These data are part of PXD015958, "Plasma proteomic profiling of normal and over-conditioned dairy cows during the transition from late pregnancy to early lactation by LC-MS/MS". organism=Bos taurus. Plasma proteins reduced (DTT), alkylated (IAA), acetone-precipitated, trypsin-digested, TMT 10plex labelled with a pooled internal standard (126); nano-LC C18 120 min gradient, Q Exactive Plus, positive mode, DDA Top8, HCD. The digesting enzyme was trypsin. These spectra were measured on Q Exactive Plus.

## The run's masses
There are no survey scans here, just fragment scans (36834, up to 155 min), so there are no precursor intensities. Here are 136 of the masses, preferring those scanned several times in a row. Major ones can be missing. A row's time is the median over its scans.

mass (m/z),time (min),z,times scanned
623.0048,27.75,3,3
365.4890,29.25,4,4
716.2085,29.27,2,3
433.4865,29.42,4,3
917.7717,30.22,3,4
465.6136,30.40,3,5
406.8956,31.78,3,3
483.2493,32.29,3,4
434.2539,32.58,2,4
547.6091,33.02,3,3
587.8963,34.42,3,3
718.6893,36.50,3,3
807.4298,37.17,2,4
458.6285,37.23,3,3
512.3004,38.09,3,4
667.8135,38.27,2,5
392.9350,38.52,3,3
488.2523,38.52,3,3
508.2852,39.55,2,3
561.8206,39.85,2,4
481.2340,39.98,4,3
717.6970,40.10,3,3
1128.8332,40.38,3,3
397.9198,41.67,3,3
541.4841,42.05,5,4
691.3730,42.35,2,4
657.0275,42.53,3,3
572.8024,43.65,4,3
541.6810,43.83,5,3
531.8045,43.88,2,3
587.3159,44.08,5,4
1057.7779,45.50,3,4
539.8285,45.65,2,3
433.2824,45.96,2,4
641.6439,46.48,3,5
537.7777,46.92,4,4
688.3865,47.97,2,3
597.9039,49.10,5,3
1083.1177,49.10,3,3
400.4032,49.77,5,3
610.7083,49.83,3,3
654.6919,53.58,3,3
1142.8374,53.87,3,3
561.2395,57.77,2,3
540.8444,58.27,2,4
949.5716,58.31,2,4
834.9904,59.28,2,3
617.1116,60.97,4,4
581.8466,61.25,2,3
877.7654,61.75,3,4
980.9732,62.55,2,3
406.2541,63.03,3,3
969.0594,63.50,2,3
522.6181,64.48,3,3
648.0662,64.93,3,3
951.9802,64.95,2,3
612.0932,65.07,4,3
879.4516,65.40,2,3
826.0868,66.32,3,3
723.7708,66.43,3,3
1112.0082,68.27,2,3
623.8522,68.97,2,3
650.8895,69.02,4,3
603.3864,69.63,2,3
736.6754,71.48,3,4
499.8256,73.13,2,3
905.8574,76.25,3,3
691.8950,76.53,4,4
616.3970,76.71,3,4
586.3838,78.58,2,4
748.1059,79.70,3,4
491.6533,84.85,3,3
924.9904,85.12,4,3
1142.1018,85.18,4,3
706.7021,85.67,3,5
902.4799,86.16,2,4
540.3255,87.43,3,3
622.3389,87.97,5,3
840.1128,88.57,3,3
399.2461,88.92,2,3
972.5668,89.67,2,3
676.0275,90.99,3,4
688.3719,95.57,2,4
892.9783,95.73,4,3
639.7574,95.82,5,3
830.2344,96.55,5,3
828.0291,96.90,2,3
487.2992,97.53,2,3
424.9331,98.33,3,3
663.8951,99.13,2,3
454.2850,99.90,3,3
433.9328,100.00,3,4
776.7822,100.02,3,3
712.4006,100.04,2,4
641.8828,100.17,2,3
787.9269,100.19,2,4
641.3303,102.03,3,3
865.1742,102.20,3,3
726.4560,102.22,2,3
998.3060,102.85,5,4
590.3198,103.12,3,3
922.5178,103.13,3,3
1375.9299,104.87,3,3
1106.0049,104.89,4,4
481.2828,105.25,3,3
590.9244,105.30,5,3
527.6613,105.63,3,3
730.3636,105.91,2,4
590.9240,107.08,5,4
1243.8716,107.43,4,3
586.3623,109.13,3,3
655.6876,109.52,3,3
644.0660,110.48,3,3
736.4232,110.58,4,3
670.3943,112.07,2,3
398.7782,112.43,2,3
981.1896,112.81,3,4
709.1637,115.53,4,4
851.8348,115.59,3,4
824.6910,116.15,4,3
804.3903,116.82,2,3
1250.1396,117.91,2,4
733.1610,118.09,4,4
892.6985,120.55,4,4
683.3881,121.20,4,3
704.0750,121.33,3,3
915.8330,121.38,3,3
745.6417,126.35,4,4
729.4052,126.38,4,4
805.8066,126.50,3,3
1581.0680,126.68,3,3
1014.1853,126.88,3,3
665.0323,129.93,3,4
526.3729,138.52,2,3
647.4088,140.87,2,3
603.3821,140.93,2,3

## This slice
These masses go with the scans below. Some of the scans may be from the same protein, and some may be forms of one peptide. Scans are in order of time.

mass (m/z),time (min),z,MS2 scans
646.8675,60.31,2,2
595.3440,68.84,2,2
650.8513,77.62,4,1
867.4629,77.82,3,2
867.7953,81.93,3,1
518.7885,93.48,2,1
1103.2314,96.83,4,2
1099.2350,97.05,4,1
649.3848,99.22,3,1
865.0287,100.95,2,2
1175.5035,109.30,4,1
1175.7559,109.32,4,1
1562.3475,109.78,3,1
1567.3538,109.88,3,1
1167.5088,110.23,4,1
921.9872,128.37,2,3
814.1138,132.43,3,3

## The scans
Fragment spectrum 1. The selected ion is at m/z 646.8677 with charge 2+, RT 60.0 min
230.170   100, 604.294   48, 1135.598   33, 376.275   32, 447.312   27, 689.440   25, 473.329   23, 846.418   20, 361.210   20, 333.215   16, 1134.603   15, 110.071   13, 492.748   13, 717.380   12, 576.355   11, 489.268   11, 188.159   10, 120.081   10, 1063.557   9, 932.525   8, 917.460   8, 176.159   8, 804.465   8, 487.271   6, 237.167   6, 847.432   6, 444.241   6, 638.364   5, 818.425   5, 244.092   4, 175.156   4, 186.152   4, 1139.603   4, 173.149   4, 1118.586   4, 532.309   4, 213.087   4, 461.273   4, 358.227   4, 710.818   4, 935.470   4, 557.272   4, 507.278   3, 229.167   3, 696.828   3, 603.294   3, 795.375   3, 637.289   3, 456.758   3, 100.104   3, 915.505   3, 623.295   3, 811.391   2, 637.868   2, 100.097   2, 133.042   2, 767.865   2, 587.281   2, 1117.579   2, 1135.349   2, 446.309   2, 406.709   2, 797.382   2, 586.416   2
Ions assigned:
ion	m/z
tag ion	230.17
internal QD	244.09
a1	333.22
b1	361.21
y1	376.28
y2	447.31
a2	461.27
b2	489.27
y3	576.36
b3	604.29
p-H2O++	637.87
y4	689.44
b4	717.38
y5	804.47
a5	818.43
b5	846.42
y6-NH3	915.51
b6	917.46
y6	932.53
What it could be:
1. (tmt)-MQDLEAK(tmt), very strong

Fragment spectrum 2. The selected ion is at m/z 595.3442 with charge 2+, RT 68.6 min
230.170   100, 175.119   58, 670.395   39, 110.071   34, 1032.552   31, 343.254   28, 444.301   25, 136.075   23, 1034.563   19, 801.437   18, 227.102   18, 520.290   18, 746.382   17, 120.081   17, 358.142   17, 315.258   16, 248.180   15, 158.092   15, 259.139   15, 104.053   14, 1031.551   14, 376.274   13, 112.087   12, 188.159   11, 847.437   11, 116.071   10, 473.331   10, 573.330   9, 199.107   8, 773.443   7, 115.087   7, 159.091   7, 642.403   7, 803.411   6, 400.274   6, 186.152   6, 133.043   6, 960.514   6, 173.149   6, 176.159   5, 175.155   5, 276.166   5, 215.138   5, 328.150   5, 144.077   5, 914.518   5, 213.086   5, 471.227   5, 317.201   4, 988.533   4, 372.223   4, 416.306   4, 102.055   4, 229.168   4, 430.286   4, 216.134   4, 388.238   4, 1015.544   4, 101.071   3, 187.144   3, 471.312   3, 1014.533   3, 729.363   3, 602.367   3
Ions assigned:
ion	m/z
imm(E)	102.06
imm(M)	104.05
imm(R-NH3)	112.09
y1-NH3	158.09
y1	175.12
tag ion	230.17
y2-NH3	259.14
y2	276.17
a1	315.26
internal TPE	328.15
b1	343.25
internal PEM	358.14
y3-NH3	372.22
a2	416.31
b2	444.30
internal PEML	471.23
y4	520.29
a4	642.40
b4	670.40
y6-NH3	729.36
y6	746.38
a5	773.44
b5	801.44
y7	847.44
b6	914.52
What it could be:
1. (tmt)-LTPEMLTR, very strong

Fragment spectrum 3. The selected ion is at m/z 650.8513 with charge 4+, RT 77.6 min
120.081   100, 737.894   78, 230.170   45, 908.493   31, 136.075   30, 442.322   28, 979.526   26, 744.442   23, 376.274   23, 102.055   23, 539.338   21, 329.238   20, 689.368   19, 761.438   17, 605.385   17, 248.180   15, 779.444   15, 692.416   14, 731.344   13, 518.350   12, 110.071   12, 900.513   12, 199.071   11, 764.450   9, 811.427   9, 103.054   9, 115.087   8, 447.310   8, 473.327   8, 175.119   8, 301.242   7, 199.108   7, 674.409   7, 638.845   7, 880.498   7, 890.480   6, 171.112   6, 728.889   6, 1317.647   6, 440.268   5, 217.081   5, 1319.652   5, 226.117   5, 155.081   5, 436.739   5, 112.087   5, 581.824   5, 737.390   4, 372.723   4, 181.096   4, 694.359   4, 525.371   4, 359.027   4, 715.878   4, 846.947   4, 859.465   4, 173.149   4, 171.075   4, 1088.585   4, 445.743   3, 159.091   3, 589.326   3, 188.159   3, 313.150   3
Ions assigned:
ion	m/z
imm(E)	102.06
imm(R-NH3)	112.09
imm(F)	120.08
imm(Y)	136.08
internal PT-CO	171.11
internal PT-H2O	181.10
internal SE-H2O	199.07
internal PT	199.11
internal SE	217.08
tag ion	230.17
a1	301.24
internal PTN	313.15
b1	329.24
y5++	372.72
y1	376.27
b2	442.32
y2	447.31
y3	518.35
y8++	581.82
b3	605.39
y9++	638.85
b4-H2O	674.41
y10++	689.37
b4	692.42
y11-H2O++	728.89
internal PTNFRD	731.34
y11++	737.89
y5	744.44
b5-H2O	761.44
b5	779.44
y12++	811.43
y13++	846.95
y6	859.47
a6	880.50
b6-H2O	890.48
b6	908.49
b7	979.53
What it could be:
1. (tmt)-VLYSSEAFPTNFRDPEAAK(tmt), very strong

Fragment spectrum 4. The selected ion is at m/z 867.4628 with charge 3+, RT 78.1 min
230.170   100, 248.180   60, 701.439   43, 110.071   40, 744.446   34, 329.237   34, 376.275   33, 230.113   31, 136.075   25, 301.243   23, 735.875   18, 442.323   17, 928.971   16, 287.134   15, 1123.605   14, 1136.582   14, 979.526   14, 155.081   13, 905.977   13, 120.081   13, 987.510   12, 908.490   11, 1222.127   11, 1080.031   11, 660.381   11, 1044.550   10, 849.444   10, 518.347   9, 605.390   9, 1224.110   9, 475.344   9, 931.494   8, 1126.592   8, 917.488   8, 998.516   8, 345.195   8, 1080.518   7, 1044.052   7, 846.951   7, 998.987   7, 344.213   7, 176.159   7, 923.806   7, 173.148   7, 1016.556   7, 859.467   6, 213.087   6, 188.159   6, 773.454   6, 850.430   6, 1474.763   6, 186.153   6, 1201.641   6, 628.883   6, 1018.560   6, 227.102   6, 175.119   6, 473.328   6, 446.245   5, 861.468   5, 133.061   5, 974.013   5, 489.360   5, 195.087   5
Same neutral mass as scan 3, in a different charge state and at about the same time. Recurring here: scan 3's b3, b6, b7, y1, y3, y5, y6 and y13++.
Ions assigned:
ion	m/z
imm(F)	120.08
imm(Y)	136.08
tag ion	230.17
a1	301.24
b1	329.24
y1	376.28
b2	442.32
y3	518.35
b3	605.39
y5	744.45
y13++	846.95
y6	859.47
p-H2O+++	861.47
b6	908.49
b14++	928.97
b7	979.53
y16++	998.52
y17++	1080.03
b8	1126.59
y18++	1136.58
y11	1474.76
What it could be:
1. (tmt)-VLYSSEAFPTNFRDPEAAK(tmt), very strong

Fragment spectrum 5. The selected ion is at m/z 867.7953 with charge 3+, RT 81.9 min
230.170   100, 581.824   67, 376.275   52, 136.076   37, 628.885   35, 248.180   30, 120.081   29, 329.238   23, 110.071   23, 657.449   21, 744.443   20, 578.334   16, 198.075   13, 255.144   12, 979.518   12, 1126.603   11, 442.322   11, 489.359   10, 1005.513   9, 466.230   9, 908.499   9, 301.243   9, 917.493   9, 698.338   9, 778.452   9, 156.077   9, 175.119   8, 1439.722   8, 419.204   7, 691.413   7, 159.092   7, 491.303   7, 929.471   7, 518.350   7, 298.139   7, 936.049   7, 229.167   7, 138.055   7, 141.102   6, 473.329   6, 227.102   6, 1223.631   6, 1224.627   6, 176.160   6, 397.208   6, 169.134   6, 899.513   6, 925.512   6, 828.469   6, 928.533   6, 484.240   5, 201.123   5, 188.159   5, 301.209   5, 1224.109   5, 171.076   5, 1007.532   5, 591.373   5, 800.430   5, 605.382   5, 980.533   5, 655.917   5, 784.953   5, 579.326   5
Against scan 3, the neutral mass is about 0.99 Da heavier. Shared peaks include scan 3's b2, b3, b6, b7, y1, y3, y5 and y8++.
Ions assigned:
ion	m/z
imm(F)	120.08
imm(Y)	136.08
tag ion	230.17
internal PEA	298.14
a1	301.24
b1	329.24
y1	376.28
internal N(deam)FR	419.20
b2	442.32
y3	518.35
y8++	581.82
b3	605.38
y5	744.44
b6	908.50
b14++	929.47
b7	979.52
b8	1126.60
b9	1223.63
b9 M+1	1224.63
b11	1439.72
What it could be:
1. (tmt)-VLYSSEAFPTN(deam)FRDPEAAK(tmt), strong
2. (tmt)-VLYSSEAFPTNFRDPEAAK(tmt) selected as M+1, very weak
The extra dalton could be deamidation or an isotope peak.

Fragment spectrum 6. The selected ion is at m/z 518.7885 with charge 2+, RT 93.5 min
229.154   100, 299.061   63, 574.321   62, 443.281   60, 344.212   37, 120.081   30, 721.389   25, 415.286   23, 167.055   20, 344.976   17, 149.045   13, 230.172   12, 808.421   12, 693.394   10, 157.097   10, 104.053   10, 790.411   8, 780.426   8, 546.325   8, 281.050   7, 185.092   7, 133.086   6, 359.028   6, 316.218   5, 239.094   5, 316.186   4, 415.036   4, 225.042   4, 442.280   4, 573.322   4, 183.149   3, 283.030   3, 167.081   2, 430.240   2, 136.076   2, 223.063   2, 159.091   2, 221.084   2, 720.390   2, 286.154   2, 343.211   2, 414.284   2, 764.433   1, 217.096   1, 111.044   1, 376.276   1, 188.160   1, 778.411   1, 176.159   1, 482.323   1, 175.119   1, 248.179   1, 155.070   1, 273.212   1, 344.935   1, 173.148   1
Ions assigned:
ion	m/z
imm(M)	104.05
imm(F)	120.08
internal SP-CO	157.10
internal SP-H2O	167.08
internal SP	185.09
y2	229.15
y3	316.19
a1	316.22
b1	344.21
a2	415.29
b2	443.28
a3	546.33
b3	574.32
a4	693.39
b4	721.39
a5	780.43
b5-H2O	790.41
b5	808.42
What it could be:
1. (tmt)-NVMFSPL, strong

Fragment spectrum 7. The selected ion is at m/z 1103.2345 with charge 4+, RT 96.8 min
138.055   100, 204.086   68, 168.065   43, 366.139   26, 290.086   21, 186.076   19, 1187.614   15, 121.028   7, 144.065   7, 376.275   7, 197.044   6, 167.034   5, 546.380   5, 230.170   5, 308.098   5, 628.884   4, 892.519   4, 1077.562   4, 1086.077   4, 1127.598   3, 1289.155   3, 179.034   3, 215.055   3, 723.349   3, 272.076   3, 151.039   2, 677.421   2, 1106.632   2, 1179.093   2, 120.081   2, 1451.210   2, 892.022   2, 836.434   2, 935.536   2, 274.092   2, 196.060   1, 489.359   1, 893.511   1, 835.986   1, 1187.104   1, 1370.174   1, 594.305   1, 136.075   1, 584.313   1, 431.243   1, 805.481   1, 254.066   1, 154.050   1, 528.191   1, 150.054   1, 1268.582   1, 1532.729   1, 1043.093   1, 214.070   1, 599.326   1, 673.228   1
Ions assigned:
ion	m/z
imm(Y)	136.08
HexNAc fragment oxonium	138.06
HexNAc fragment oxonium	144.07
HexNAc-2H2O oxonium	168.07
HexNAc-H2O oxonium	186.08
HexNAc oxonium	204.09
tag ion	230.17
NeuGc-H2O oxonium	290.09
NeuGc oxonium	308.10
HexHexNAc oxonium	366.14
y1	376.28
b2	431.24
y2	489.36
Hex2HexNAc oxonium	528.19
y3	546.38
b3	594.31
y4	677.42
b4	723.35
y5	805.48
b5	836.43
y6	892.52
Y0++	1086.08
y8	1106.63
Y1++	1187.61
Y2++	1289.16
Y3++	1370.17
Y4++	1451.21
What it could be:
1. (tmt)-SNYELN(HexNAc4Hex5NeuGc2)DTLSQMGIK(tmt) selected as M+2, strong

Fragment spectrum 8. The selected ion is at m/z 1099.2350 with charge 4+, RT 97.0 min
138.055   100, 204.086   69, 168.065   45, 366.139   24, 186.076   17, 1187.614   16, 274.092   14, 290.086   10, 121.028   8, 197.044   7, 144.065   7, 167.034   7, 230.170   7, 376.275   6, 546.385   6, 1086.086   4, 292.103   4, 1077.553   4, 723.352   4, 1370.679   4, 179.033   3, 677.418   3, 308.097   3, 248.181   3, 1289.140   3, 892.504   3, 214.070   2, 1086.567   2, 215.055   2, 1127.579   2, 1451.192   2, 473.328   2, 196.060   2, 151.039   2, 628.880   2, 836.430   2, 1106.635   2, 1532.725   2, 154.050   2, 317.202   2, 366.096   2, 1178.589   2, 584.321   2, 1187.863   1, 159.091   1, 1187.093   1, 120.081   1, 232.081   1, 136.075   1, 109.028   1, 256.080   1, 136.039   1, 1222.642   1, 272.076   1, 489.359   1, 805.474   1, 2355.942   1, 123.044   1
Ions assigned:
ion	m/z
imm(Y)	136.08
HexNAc fragment oxonium	138.06
HexNAc fragment oxonium	144.07
HexNAc-2H2O oxonium	168.07
HexNAc-H2O oxonium	186.08
HexNAc oxonium	204.09
tag ion	230.17
NeuAc-H2O oxonium	274.09
NeuGc-H2O oxonium	290.09
NeuAc oxonium	292.10
NeuGc oxonium	308.10
b1	317.20
HexHexNAc oxonium	366.14
y1	376.28
y2	489.36
y3	546.39
y4	677.42
b4	723.35
y5	805.47
b5	836.43
y6	892.50
Y0++	1086.09
y8	1106.64
Y1++	1187.61
Y2++	1289.14
Y4++	1451.19
What it could be:
1. (tmt)-SNYELN(HexNAc4Hex5NeuAc1NeuGc1)DTLSQMGIK(tmt) selected as M+2, strong

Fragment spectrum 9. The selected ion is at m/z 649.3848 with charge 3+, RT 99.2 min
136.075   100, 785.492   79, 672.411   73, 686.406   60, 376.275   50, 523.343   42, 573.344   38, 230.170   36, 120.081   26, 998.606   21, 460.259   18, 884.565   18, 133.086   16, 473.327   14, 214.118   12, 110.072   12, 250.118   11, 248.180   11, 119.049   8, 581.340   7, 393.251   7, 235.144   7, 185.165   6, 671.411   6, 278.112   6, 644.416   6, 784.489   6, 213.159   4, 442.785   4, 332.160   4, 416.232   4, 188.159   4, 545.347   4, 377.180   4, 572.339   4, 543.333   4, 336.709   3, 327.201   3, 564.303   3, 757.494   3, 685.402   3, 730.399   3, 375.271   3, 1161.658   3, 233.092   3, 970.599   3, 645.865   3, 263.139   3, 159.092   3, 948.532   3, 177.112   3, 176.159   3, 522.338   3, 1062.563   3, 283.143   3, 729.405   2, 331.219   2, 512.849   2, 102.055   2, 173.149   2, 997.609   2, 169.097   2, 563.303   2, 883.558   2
Ions assigned:
ion	m/z
imm(E)	102.06
imm(F)	120.08
imm(Y)	136.08
internal LV-CO	185.17
internal LV	213.16
internal VN	214.12
tag ion	230.17
internal YV-CO	235.14
internal NY-CO	250.12
internal YV	263.14
internal NY	278.11
internal LVN	327.20
b1	331.22
y1	376.28
internal VNY	377.18
b2	460.26
y2	523.34
a3	545.35
b3	573.34
a4	644.42
b4	672.41
y3	686.41
b5	785.49
b6	884.57
y5	948.53
b7	998.61
What it could be:
1. (tmt)-TELVLVNYVYFK(tmt), very strong

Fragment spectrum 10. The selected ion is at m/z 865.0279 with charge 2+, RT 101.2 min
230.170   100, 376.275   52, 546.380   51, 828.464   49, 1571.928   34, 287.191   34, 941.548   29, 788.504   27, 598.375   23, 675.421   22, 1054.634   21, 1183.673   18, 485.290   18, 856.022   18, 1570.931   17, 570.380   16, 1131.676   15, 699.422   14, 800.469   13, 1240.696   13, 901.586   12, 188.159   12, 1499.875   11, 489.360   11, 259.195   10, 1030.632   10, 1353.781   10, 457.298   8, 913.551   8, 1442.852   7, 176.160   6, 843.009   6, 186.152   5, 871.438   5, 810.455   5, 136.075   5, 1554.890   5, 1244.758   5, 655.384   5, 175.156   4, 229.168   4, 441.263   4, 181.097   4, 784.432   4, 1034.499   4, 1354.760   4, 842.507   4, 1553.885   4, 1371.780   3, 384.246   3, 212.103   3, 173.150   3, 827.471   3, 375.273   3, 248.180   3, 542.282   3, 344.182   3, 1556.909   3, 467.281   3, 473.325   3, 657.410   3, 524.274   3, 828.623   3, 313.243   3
Ions assigned:
ion	m/z
tag ion	230.17
a1	259.20
b1	287.19
internal LTE	344.18
y1	376.28
b2	384.25
a3	457.30
b3-H2O	467.28
b3	485.29
y2	489.36
internal PTLTE	542.28
y3	546.38
a4	570.38
b4	598.38
y4-H2O	657.41
y4	675.42
b5	699.42
y5	788.50
a6	800.47
b6-H2O	810.46
b6	828.46
p-H2O++	856.02
y6	901.59
a7	913.55
b7	941.55
y7	1030.63
b8	1054.63
y8	1131.68
b9	1183.67
b10	1240.70
y9	1244.76
b11	1353.78
y11	1442.85
What it could be:
1. (tmt)-GPTLTEILEGLK(tmt), very strong

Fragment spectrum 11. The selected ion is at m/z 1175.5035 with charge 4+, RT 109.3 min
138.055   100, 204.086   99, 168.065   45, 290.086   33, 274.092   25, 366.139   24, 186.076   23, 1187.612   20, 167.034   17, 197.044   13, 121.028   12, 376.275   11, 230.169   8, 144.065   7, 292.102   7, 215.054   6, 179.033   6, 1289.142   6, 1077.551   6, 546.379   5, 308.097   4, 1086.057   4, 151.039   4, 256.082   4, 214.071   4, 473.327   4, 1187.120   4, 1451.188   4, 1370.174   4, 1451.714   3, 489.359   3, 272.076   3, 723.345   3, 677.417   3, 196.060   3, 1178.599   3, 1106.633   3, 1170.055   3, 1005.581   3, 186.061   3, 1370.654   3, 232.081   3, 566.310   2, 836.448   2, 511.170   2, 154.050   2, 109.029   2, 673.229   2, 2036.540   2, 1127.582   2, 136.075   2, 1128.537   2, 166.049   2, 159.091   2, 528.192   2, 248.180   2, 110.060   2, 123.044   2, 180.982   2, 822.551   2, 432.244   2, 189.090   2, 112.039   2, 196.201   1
Ions assigned:
ion	m/z
imm(Y)	136.08
HexNAc fragment oxonium	138.06
HexNAc fragment oxonium	144.07
HexNAc-2H2O oxonium	168.07
HexNAc-H2O oxonium	186.08
HexNAc oxonium	204.09
tag ion	230.17
NeuAc-H2O oxonium	274.09
NeuGc-H2O oxonium	290.09
NeuAc oxonium	292.10
NeuGc oxonium	308.10
HexHexNAc oxonium	366.14
y1	376.28
y2	489.36
Hex2HexNAc oxonium	528.19
y3	546.38
a3	566.31
y4	677.42
b4	723.35
b5	836.45
y7	1005.58
Y0++	1086.06
y8	1106.63
Y1++	1187.61
Y2++	1289.14
Y3++	1370.17
Y4++	1451.19
What it could be:
1. (tmt)-SNYELN(HexNAc4Hex5NeuAc1NeuGc2)DTLSQMGIK(tmt), strong

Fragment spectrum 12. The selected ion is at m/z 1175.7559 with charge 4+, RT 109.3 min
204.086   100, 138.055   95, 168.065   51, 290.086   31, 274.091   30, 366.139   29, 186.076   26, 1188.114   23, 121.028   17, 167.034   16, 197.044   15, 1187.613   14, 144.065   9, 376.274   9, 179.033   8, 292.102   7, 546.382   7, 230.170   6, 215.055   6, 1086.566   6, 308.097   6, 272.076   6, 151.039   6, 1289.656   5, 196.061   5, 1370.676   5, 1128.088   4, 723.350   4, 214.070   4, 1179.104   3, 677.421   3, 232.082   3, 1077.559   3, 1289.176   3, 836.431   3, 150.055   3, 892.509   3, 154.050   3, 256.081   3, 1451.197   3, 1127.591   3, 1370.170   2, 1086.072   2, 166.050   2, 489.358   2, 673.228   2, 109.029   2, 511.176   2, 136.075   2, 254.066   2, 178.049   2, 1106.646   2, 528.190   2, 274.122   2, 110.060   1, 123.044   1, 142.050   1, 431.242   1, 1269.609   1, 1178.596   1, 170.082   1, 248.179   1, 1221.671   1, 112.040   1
Ions assigned:
ion	m/z
imm(Y)	136.08
HexNAc fragment oxonium	138.06
HexNAc fragment oxonium	144.07
HexNAc-2H2O oxonium	168.07
HexNAc-H2O oxonium	186.08
HexNAc oxonium	204.09
tag ion	230.17
NeuAc-H2O oxonium	274.09
NeuGc-H2O oxonium	290.09
NeuAc oxonium	292.10
NeuGc oxonium	308.10
HexHexNAc oxonium	366.14
y1	376.27
b2	431.24
y2	489.36
Hex2HexNAc oxonium	528.19
y3	546.38
y4	677.42
b4	723.35
b5	836.43
y6	892.51
Y0++	1086.07
Y0++ M+1	1086.57
y8	1106.65
Y1++	1187.61
Y1++ M+1	1188.11
y9	1221.67
Y3++	1370.17
Y3++ M+1	1370.68
Y4++	1451.20
What it could be:
1. (tmt)-SNYELN(HexNAc4Hex5NeuAc1NeuGc2)DTLSQMGIK(tmt) selected as M+1, strong

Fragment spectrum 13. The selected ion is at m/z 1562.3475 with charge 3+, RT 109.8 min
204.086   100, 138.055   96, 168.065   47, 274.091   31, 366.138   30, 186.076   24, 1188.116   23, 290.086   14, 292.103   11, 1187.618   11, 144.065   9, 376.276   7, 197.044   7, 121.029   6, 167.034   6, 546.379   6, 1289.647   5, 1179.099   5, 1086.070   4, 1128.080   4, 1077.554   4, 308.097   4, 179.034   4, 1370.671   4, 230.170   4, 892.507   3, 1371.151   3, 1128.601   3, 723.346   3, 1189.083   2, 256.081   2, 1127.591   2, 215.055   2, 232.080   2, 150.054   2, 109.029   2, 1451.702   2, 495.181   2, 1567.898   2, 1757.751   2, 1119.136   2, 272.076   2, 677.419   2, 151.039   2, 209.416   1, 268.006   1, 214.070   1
Ions assigned:
ion	m/z
HexNAc fragment oxonium	138.06
HexNAc fragment oxonium	144.07
HexNAc-2H2O oxonium	168.07
HexNAc-H2O oxonium	186.08
HexNAc oxonium	204.09
tag ion	230.17
NeuAc-H2O oxonium	274.09
NeuGc-H2O oxonium	290.09
NeuAc oxonium	292.10
NeuGc oxonium	308.10
HexHexNAc oxonium	366.14
y1	376.28
y3	546.38
y4	677.42
b4	723.35
y6	892.51
Y0++	1086.07
Y1++	1187.62
Y1++ M+1	1188.12
What it could be:
1. (tmt)-SNYELN(HexNAc4Hex5NeuAc2NeuGc1)DTLSQMGIK(tmt) selected as M+2, strong

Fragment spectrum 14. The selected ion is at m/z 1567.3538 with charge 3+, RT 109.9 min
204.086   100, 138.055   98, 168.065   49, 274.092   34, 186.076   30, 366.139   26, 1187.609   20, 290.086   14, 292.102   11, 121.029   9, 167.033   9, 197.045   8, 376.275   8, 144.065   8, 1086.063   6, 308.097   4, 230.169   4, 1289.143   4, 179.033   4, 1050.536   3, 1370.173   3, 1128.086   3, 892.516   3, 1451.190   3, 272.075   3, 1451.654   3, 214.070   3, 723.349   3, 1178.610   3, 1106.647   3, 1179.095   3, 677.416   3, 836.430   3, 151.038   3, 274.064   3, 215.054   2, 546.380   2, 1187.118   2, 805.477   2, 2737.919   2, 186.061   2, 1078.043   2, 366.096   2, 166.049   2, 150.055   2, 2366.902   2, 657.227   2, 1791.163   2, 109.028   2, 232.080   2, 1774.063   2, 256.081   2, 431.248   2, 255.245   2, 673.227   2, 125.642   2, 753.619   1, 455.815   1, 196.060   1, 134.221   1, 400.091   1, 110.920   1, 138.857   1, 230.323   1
Ions assigned:
ion	m/z
HexNAc fragment oxonium	138.06
HexNAc fragment oxonium	144.07
HexNAc-2H2O oxonium	168.07
HexNAc-H2O oxonium	186.08
HexNAc oxonium	204.09
tag ion	230.17
NeuAc-H2O oxonium	274.09
NeuAc oxonium	292.10
HexHexNAc oxonium	366.14
y1	376.28
b2	431.25
y3	546.38
HexHexNAcNeuAc oxonium	657.23
y4	677.42
b4	723.35
y5	805.48
b5	836.43
y6	892.52
Y0++	1086.06
y8	1106.65
Y1++	1187.61
Y2++	1289.14
Y3++	1370.17
Y4++	1451.19
What it could be:
1. (tmt)-SNYELNDTLSQMGIK(tmt) carrying about 2529 Da of N-glycan of unsettled composition, strong

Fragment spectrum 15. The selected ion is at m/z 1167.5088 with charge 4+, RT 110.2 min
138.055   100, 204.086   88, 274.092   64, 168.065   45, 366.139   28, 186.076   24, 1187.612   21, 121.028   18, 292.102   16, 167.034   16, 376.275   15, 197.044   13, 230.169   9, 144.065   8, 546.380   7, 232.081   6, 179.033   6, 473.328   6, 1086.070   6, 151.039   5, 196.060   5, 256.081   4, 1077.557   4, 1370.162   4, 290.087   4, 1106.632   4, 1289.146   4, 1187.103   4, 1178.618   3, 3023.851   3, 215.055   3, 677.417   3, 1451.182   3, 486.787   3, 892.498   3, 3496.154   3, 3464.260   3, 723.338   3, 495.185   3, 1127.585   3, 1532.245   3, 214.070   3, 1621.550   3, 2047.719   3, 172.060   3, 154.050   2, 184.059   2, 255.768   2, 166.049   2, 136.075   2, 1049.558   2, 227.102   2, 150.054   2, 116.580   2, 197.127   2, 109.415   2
Ions assigned:
ion	m/z
imm(Y)	136.08
HexNAc fragment oxonium	138.06
HexNAc fragment oxonium	144.07
HexNAc-2H2O oxonium	168.07
HexNAc-H2O oxonium	186.08
HexNAc oxonium	204.09
tag ion	230.17
NeuAc-H2O oxonium	274.09
NeuAc oxonium	292.10
HexHexNAc oxonium	366.14
y1	376.28
y3	546.38
y4	677.42
b4	723.34
y6	892.50
Y0++	1086.07
y8	1106.63
Y1++	1187.61
Y2++	1289.15
Y3++	1370.16
Y4++	1451.18
Y5++	1532.25
What it could be:
1. (tmt)-SNYELN(HexNAc4Hex5NeuAc3)DTLSQMGIK(tmt), strong

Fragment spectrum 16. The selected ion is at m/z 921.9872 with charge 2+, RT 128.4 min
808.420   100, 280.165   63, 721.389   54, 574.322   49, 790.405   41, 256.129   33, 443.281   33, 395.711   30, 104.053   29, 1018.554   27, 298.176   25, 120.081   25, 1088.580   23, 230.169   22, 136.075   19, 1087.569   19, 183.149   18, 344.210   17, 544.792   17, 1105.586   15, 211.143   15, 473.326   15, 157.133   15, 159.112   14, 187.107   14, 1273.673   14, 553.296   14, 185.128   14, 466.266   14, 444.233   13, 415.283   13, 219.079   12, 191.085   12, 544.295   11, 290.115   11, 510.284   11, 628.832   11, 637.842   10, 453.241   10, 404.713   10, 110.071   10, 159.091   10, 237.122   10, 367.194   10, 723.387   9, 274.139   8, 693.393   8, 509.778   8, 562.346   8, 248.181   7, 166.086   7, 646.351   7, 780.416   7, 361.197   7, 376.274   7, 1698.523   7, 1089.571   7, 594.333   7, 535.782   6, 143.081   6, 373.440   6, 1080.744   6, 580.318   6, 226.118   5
Compared with scan 6, this peptide measures about 806.40 Da heavier. The peaks in common include that scan's b1, b2, b3, b4 and b5.
Ions assigned:
ion	m/z
imm(M)	104.05
imm(F)	120.08
internal AL-CO	157.13
internal SV-CO	159.11
y1	166.09
internal PL-CO	183.15
internal AL	185.13
internal SV	187.11
internal SM-CO	191.09
internal PL	211.14
internal SM	219.08
tag ion	230.17
y2	237.12
internal SVS-H2O	256.13
internal SVS	274.14
internal SPL-H2O	280.17
internal SMA	290.12
internal SPL	298.18
b1	344.21
a2	415.28
b2	443.28
b3	574.32
a4	693.39
b4	721.39
b5-H2O	790.41
b5	808.42
b7	1018.55
b8-H2O	1087.57
b8-NH3	1088.58
b8	1105.59
b10-H2O	1273.67
What it could be:
1. (tmt)-NVMFSPLSVSMALAF, very strong

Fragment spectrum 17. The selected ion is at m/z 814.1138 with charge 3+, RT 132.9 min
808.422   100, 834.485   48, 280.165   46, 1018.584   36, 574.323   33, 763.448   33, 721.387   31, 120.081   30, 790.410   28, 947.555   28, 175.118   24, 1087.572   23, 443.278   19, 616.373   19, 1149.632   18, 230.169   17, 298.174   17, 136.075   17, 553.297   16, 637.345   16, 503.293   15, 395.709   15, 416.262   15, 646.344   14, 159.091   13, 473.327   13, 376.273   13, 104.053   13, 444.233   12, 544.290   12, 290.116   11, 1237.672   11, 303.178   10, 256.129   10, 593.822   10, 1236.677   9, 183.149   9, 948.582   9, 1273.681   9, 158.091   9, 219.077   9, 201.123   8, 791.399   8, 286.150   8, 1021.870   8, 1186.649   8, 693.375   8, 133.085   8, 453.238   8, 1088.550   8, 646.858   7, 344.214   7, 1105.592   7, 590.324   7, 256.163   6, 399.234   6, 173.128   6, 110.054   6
Against scan 16, the neutral mass is about 597.36 Da heavier. Recurring here: that scan's b1, b2, b3, b4, b5 and b8. Shifted by that mass: scan 16's y1 to 763.45 (y7 here), y2 to 834.49 (y8 here).
Ions assigned:
ion	m/z
imm(M)	104.05
imm(F)	120.08
y1-NH3	158.09
internal LS-CO	173.13
y1	175.12
internal LS	201.12
internal SM	219.08
tag ion	230.17
internal ALA	256.16
internal SPL-H2O	280.17
y3-NH3	286.15
internal SMA	290.12
internal SPL	298.17
y3	303.18
b1	344.21
y4-NH3	399.23
y4	416.26
b2	443.28
y5	503.29
b3	574.32
y6	616.37
b4	721.39
y7	763.45
b5-H2O	790.41
b5-NH3	791.40
b5	808.42
y8	834.49
y9	947.56
b8-H2O	1087.57
b8-NH3	1088.55
b8	1105.59
y11	1149.63
b9-H2O	1186.65
y12	1236.68
y12 M+1	1237.67
b10-H2O	1273.68
What it could be:
1. (tmt)-NVMFSPLSVSMALAFLSLGAR, very strong

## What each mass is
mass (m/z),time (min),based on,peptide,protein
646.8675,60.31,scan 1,(tmt)-MQDLEAK(tmt),SERPINA3-4 (or a close relative)
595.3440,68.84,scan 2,(tmt)-LTPEMLTR,SERPINA3-4 (or a close relative)
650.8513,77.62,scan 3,(tmt)-VLYSSEAFPTNFRDPEAAK(tmt),SERPINA3-4 (or a close relative)
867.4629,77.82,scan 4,(tmt)-VLYSSEAFPTNFRDPEAAK(tmt),SERPINA3-4 (or a close relative)
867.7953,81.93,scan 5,(tmt)-VLYSSEAFPTN(deam)FRDPEAAK(tmt),SERPINA3-4 (or a close relative)
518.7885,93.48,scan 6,(tmt)-NVMFSPL,SERPINA3-4 (or a close relative)
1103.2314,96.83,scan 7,(tmt)-SNYELN(HexNAc4Hex5NeuGc2)DTLSQMGIK(tmt) selected as M+2,SERPINA3-4 (or a close relative)
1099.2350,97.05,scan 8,(tmt)-SNYELN(HexNAc4Hex5NeuAc1NeuGc1)DTLSQMGIK(tmt) selected as M+2,SERPINA3-4 (or a close relative)
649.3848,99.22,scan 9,(tmt)-TELVLVNYVYFK(tmt),SERPINA3-4 (or a close relative)
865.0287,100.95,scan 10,(tmt)-GPTLTEILEGLK(tmt),SERPINA3-4 (or a close relative)
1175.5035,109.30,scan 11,(tmt)-SNYELN(HexNAc4Hex5NeuAc1NeuGc2)DTLSQMGIK(tmt),SERPINA3-4 (or a close relative)
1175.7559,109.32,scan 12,(tmt)-SNYELN(HexNAc4Hex5NeuAc1NeuGc2)DTLSQMGIK(tmt) selected as M+1,SERPINA3-4 (or a close relative)
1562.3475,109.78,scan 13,(tmt)-SNYELN(HexNAc4Hex5NeuAc2NeuGc1)DTLSQMGIK(tmt) selected as M+2,SERPINA3-4 (or a close relative)
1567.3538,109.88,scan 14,(tmt)-SNYELNDTLSQMGIK(tmt) plus an N-glycan near 2529 Da; its composition is open,SERPINA3-4 (or a close relative)
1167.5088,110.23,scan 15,(tmt)-SNYELN(HexNAc4Hex5NeuAc3)DTLSQMGIK(tmt),SERPINA3-4 (or a close relative)
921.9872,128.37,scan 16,(tmt)-NVMFSPLSVSMALAF,SERPINA3-4 (or a close relative)
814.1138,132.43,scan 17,(tmt)-NVMFSPLSVSMALAFLSLGAR,SERPINA3-4 (or a close relative)

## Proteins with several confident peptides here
- Scans 1, 2, 3, 4, 5, 6, 7, 8, 9, 10, 11, 12, 13, 14, 15, 16 and 17: 9 peptides of Serpin A3-4 (SERPINA3-4, A2I7N0). These scans cover residues 66-98, 153-171, 197-208, 277-291 and 313-327 of its 411 residues. Each could also come from a close relative.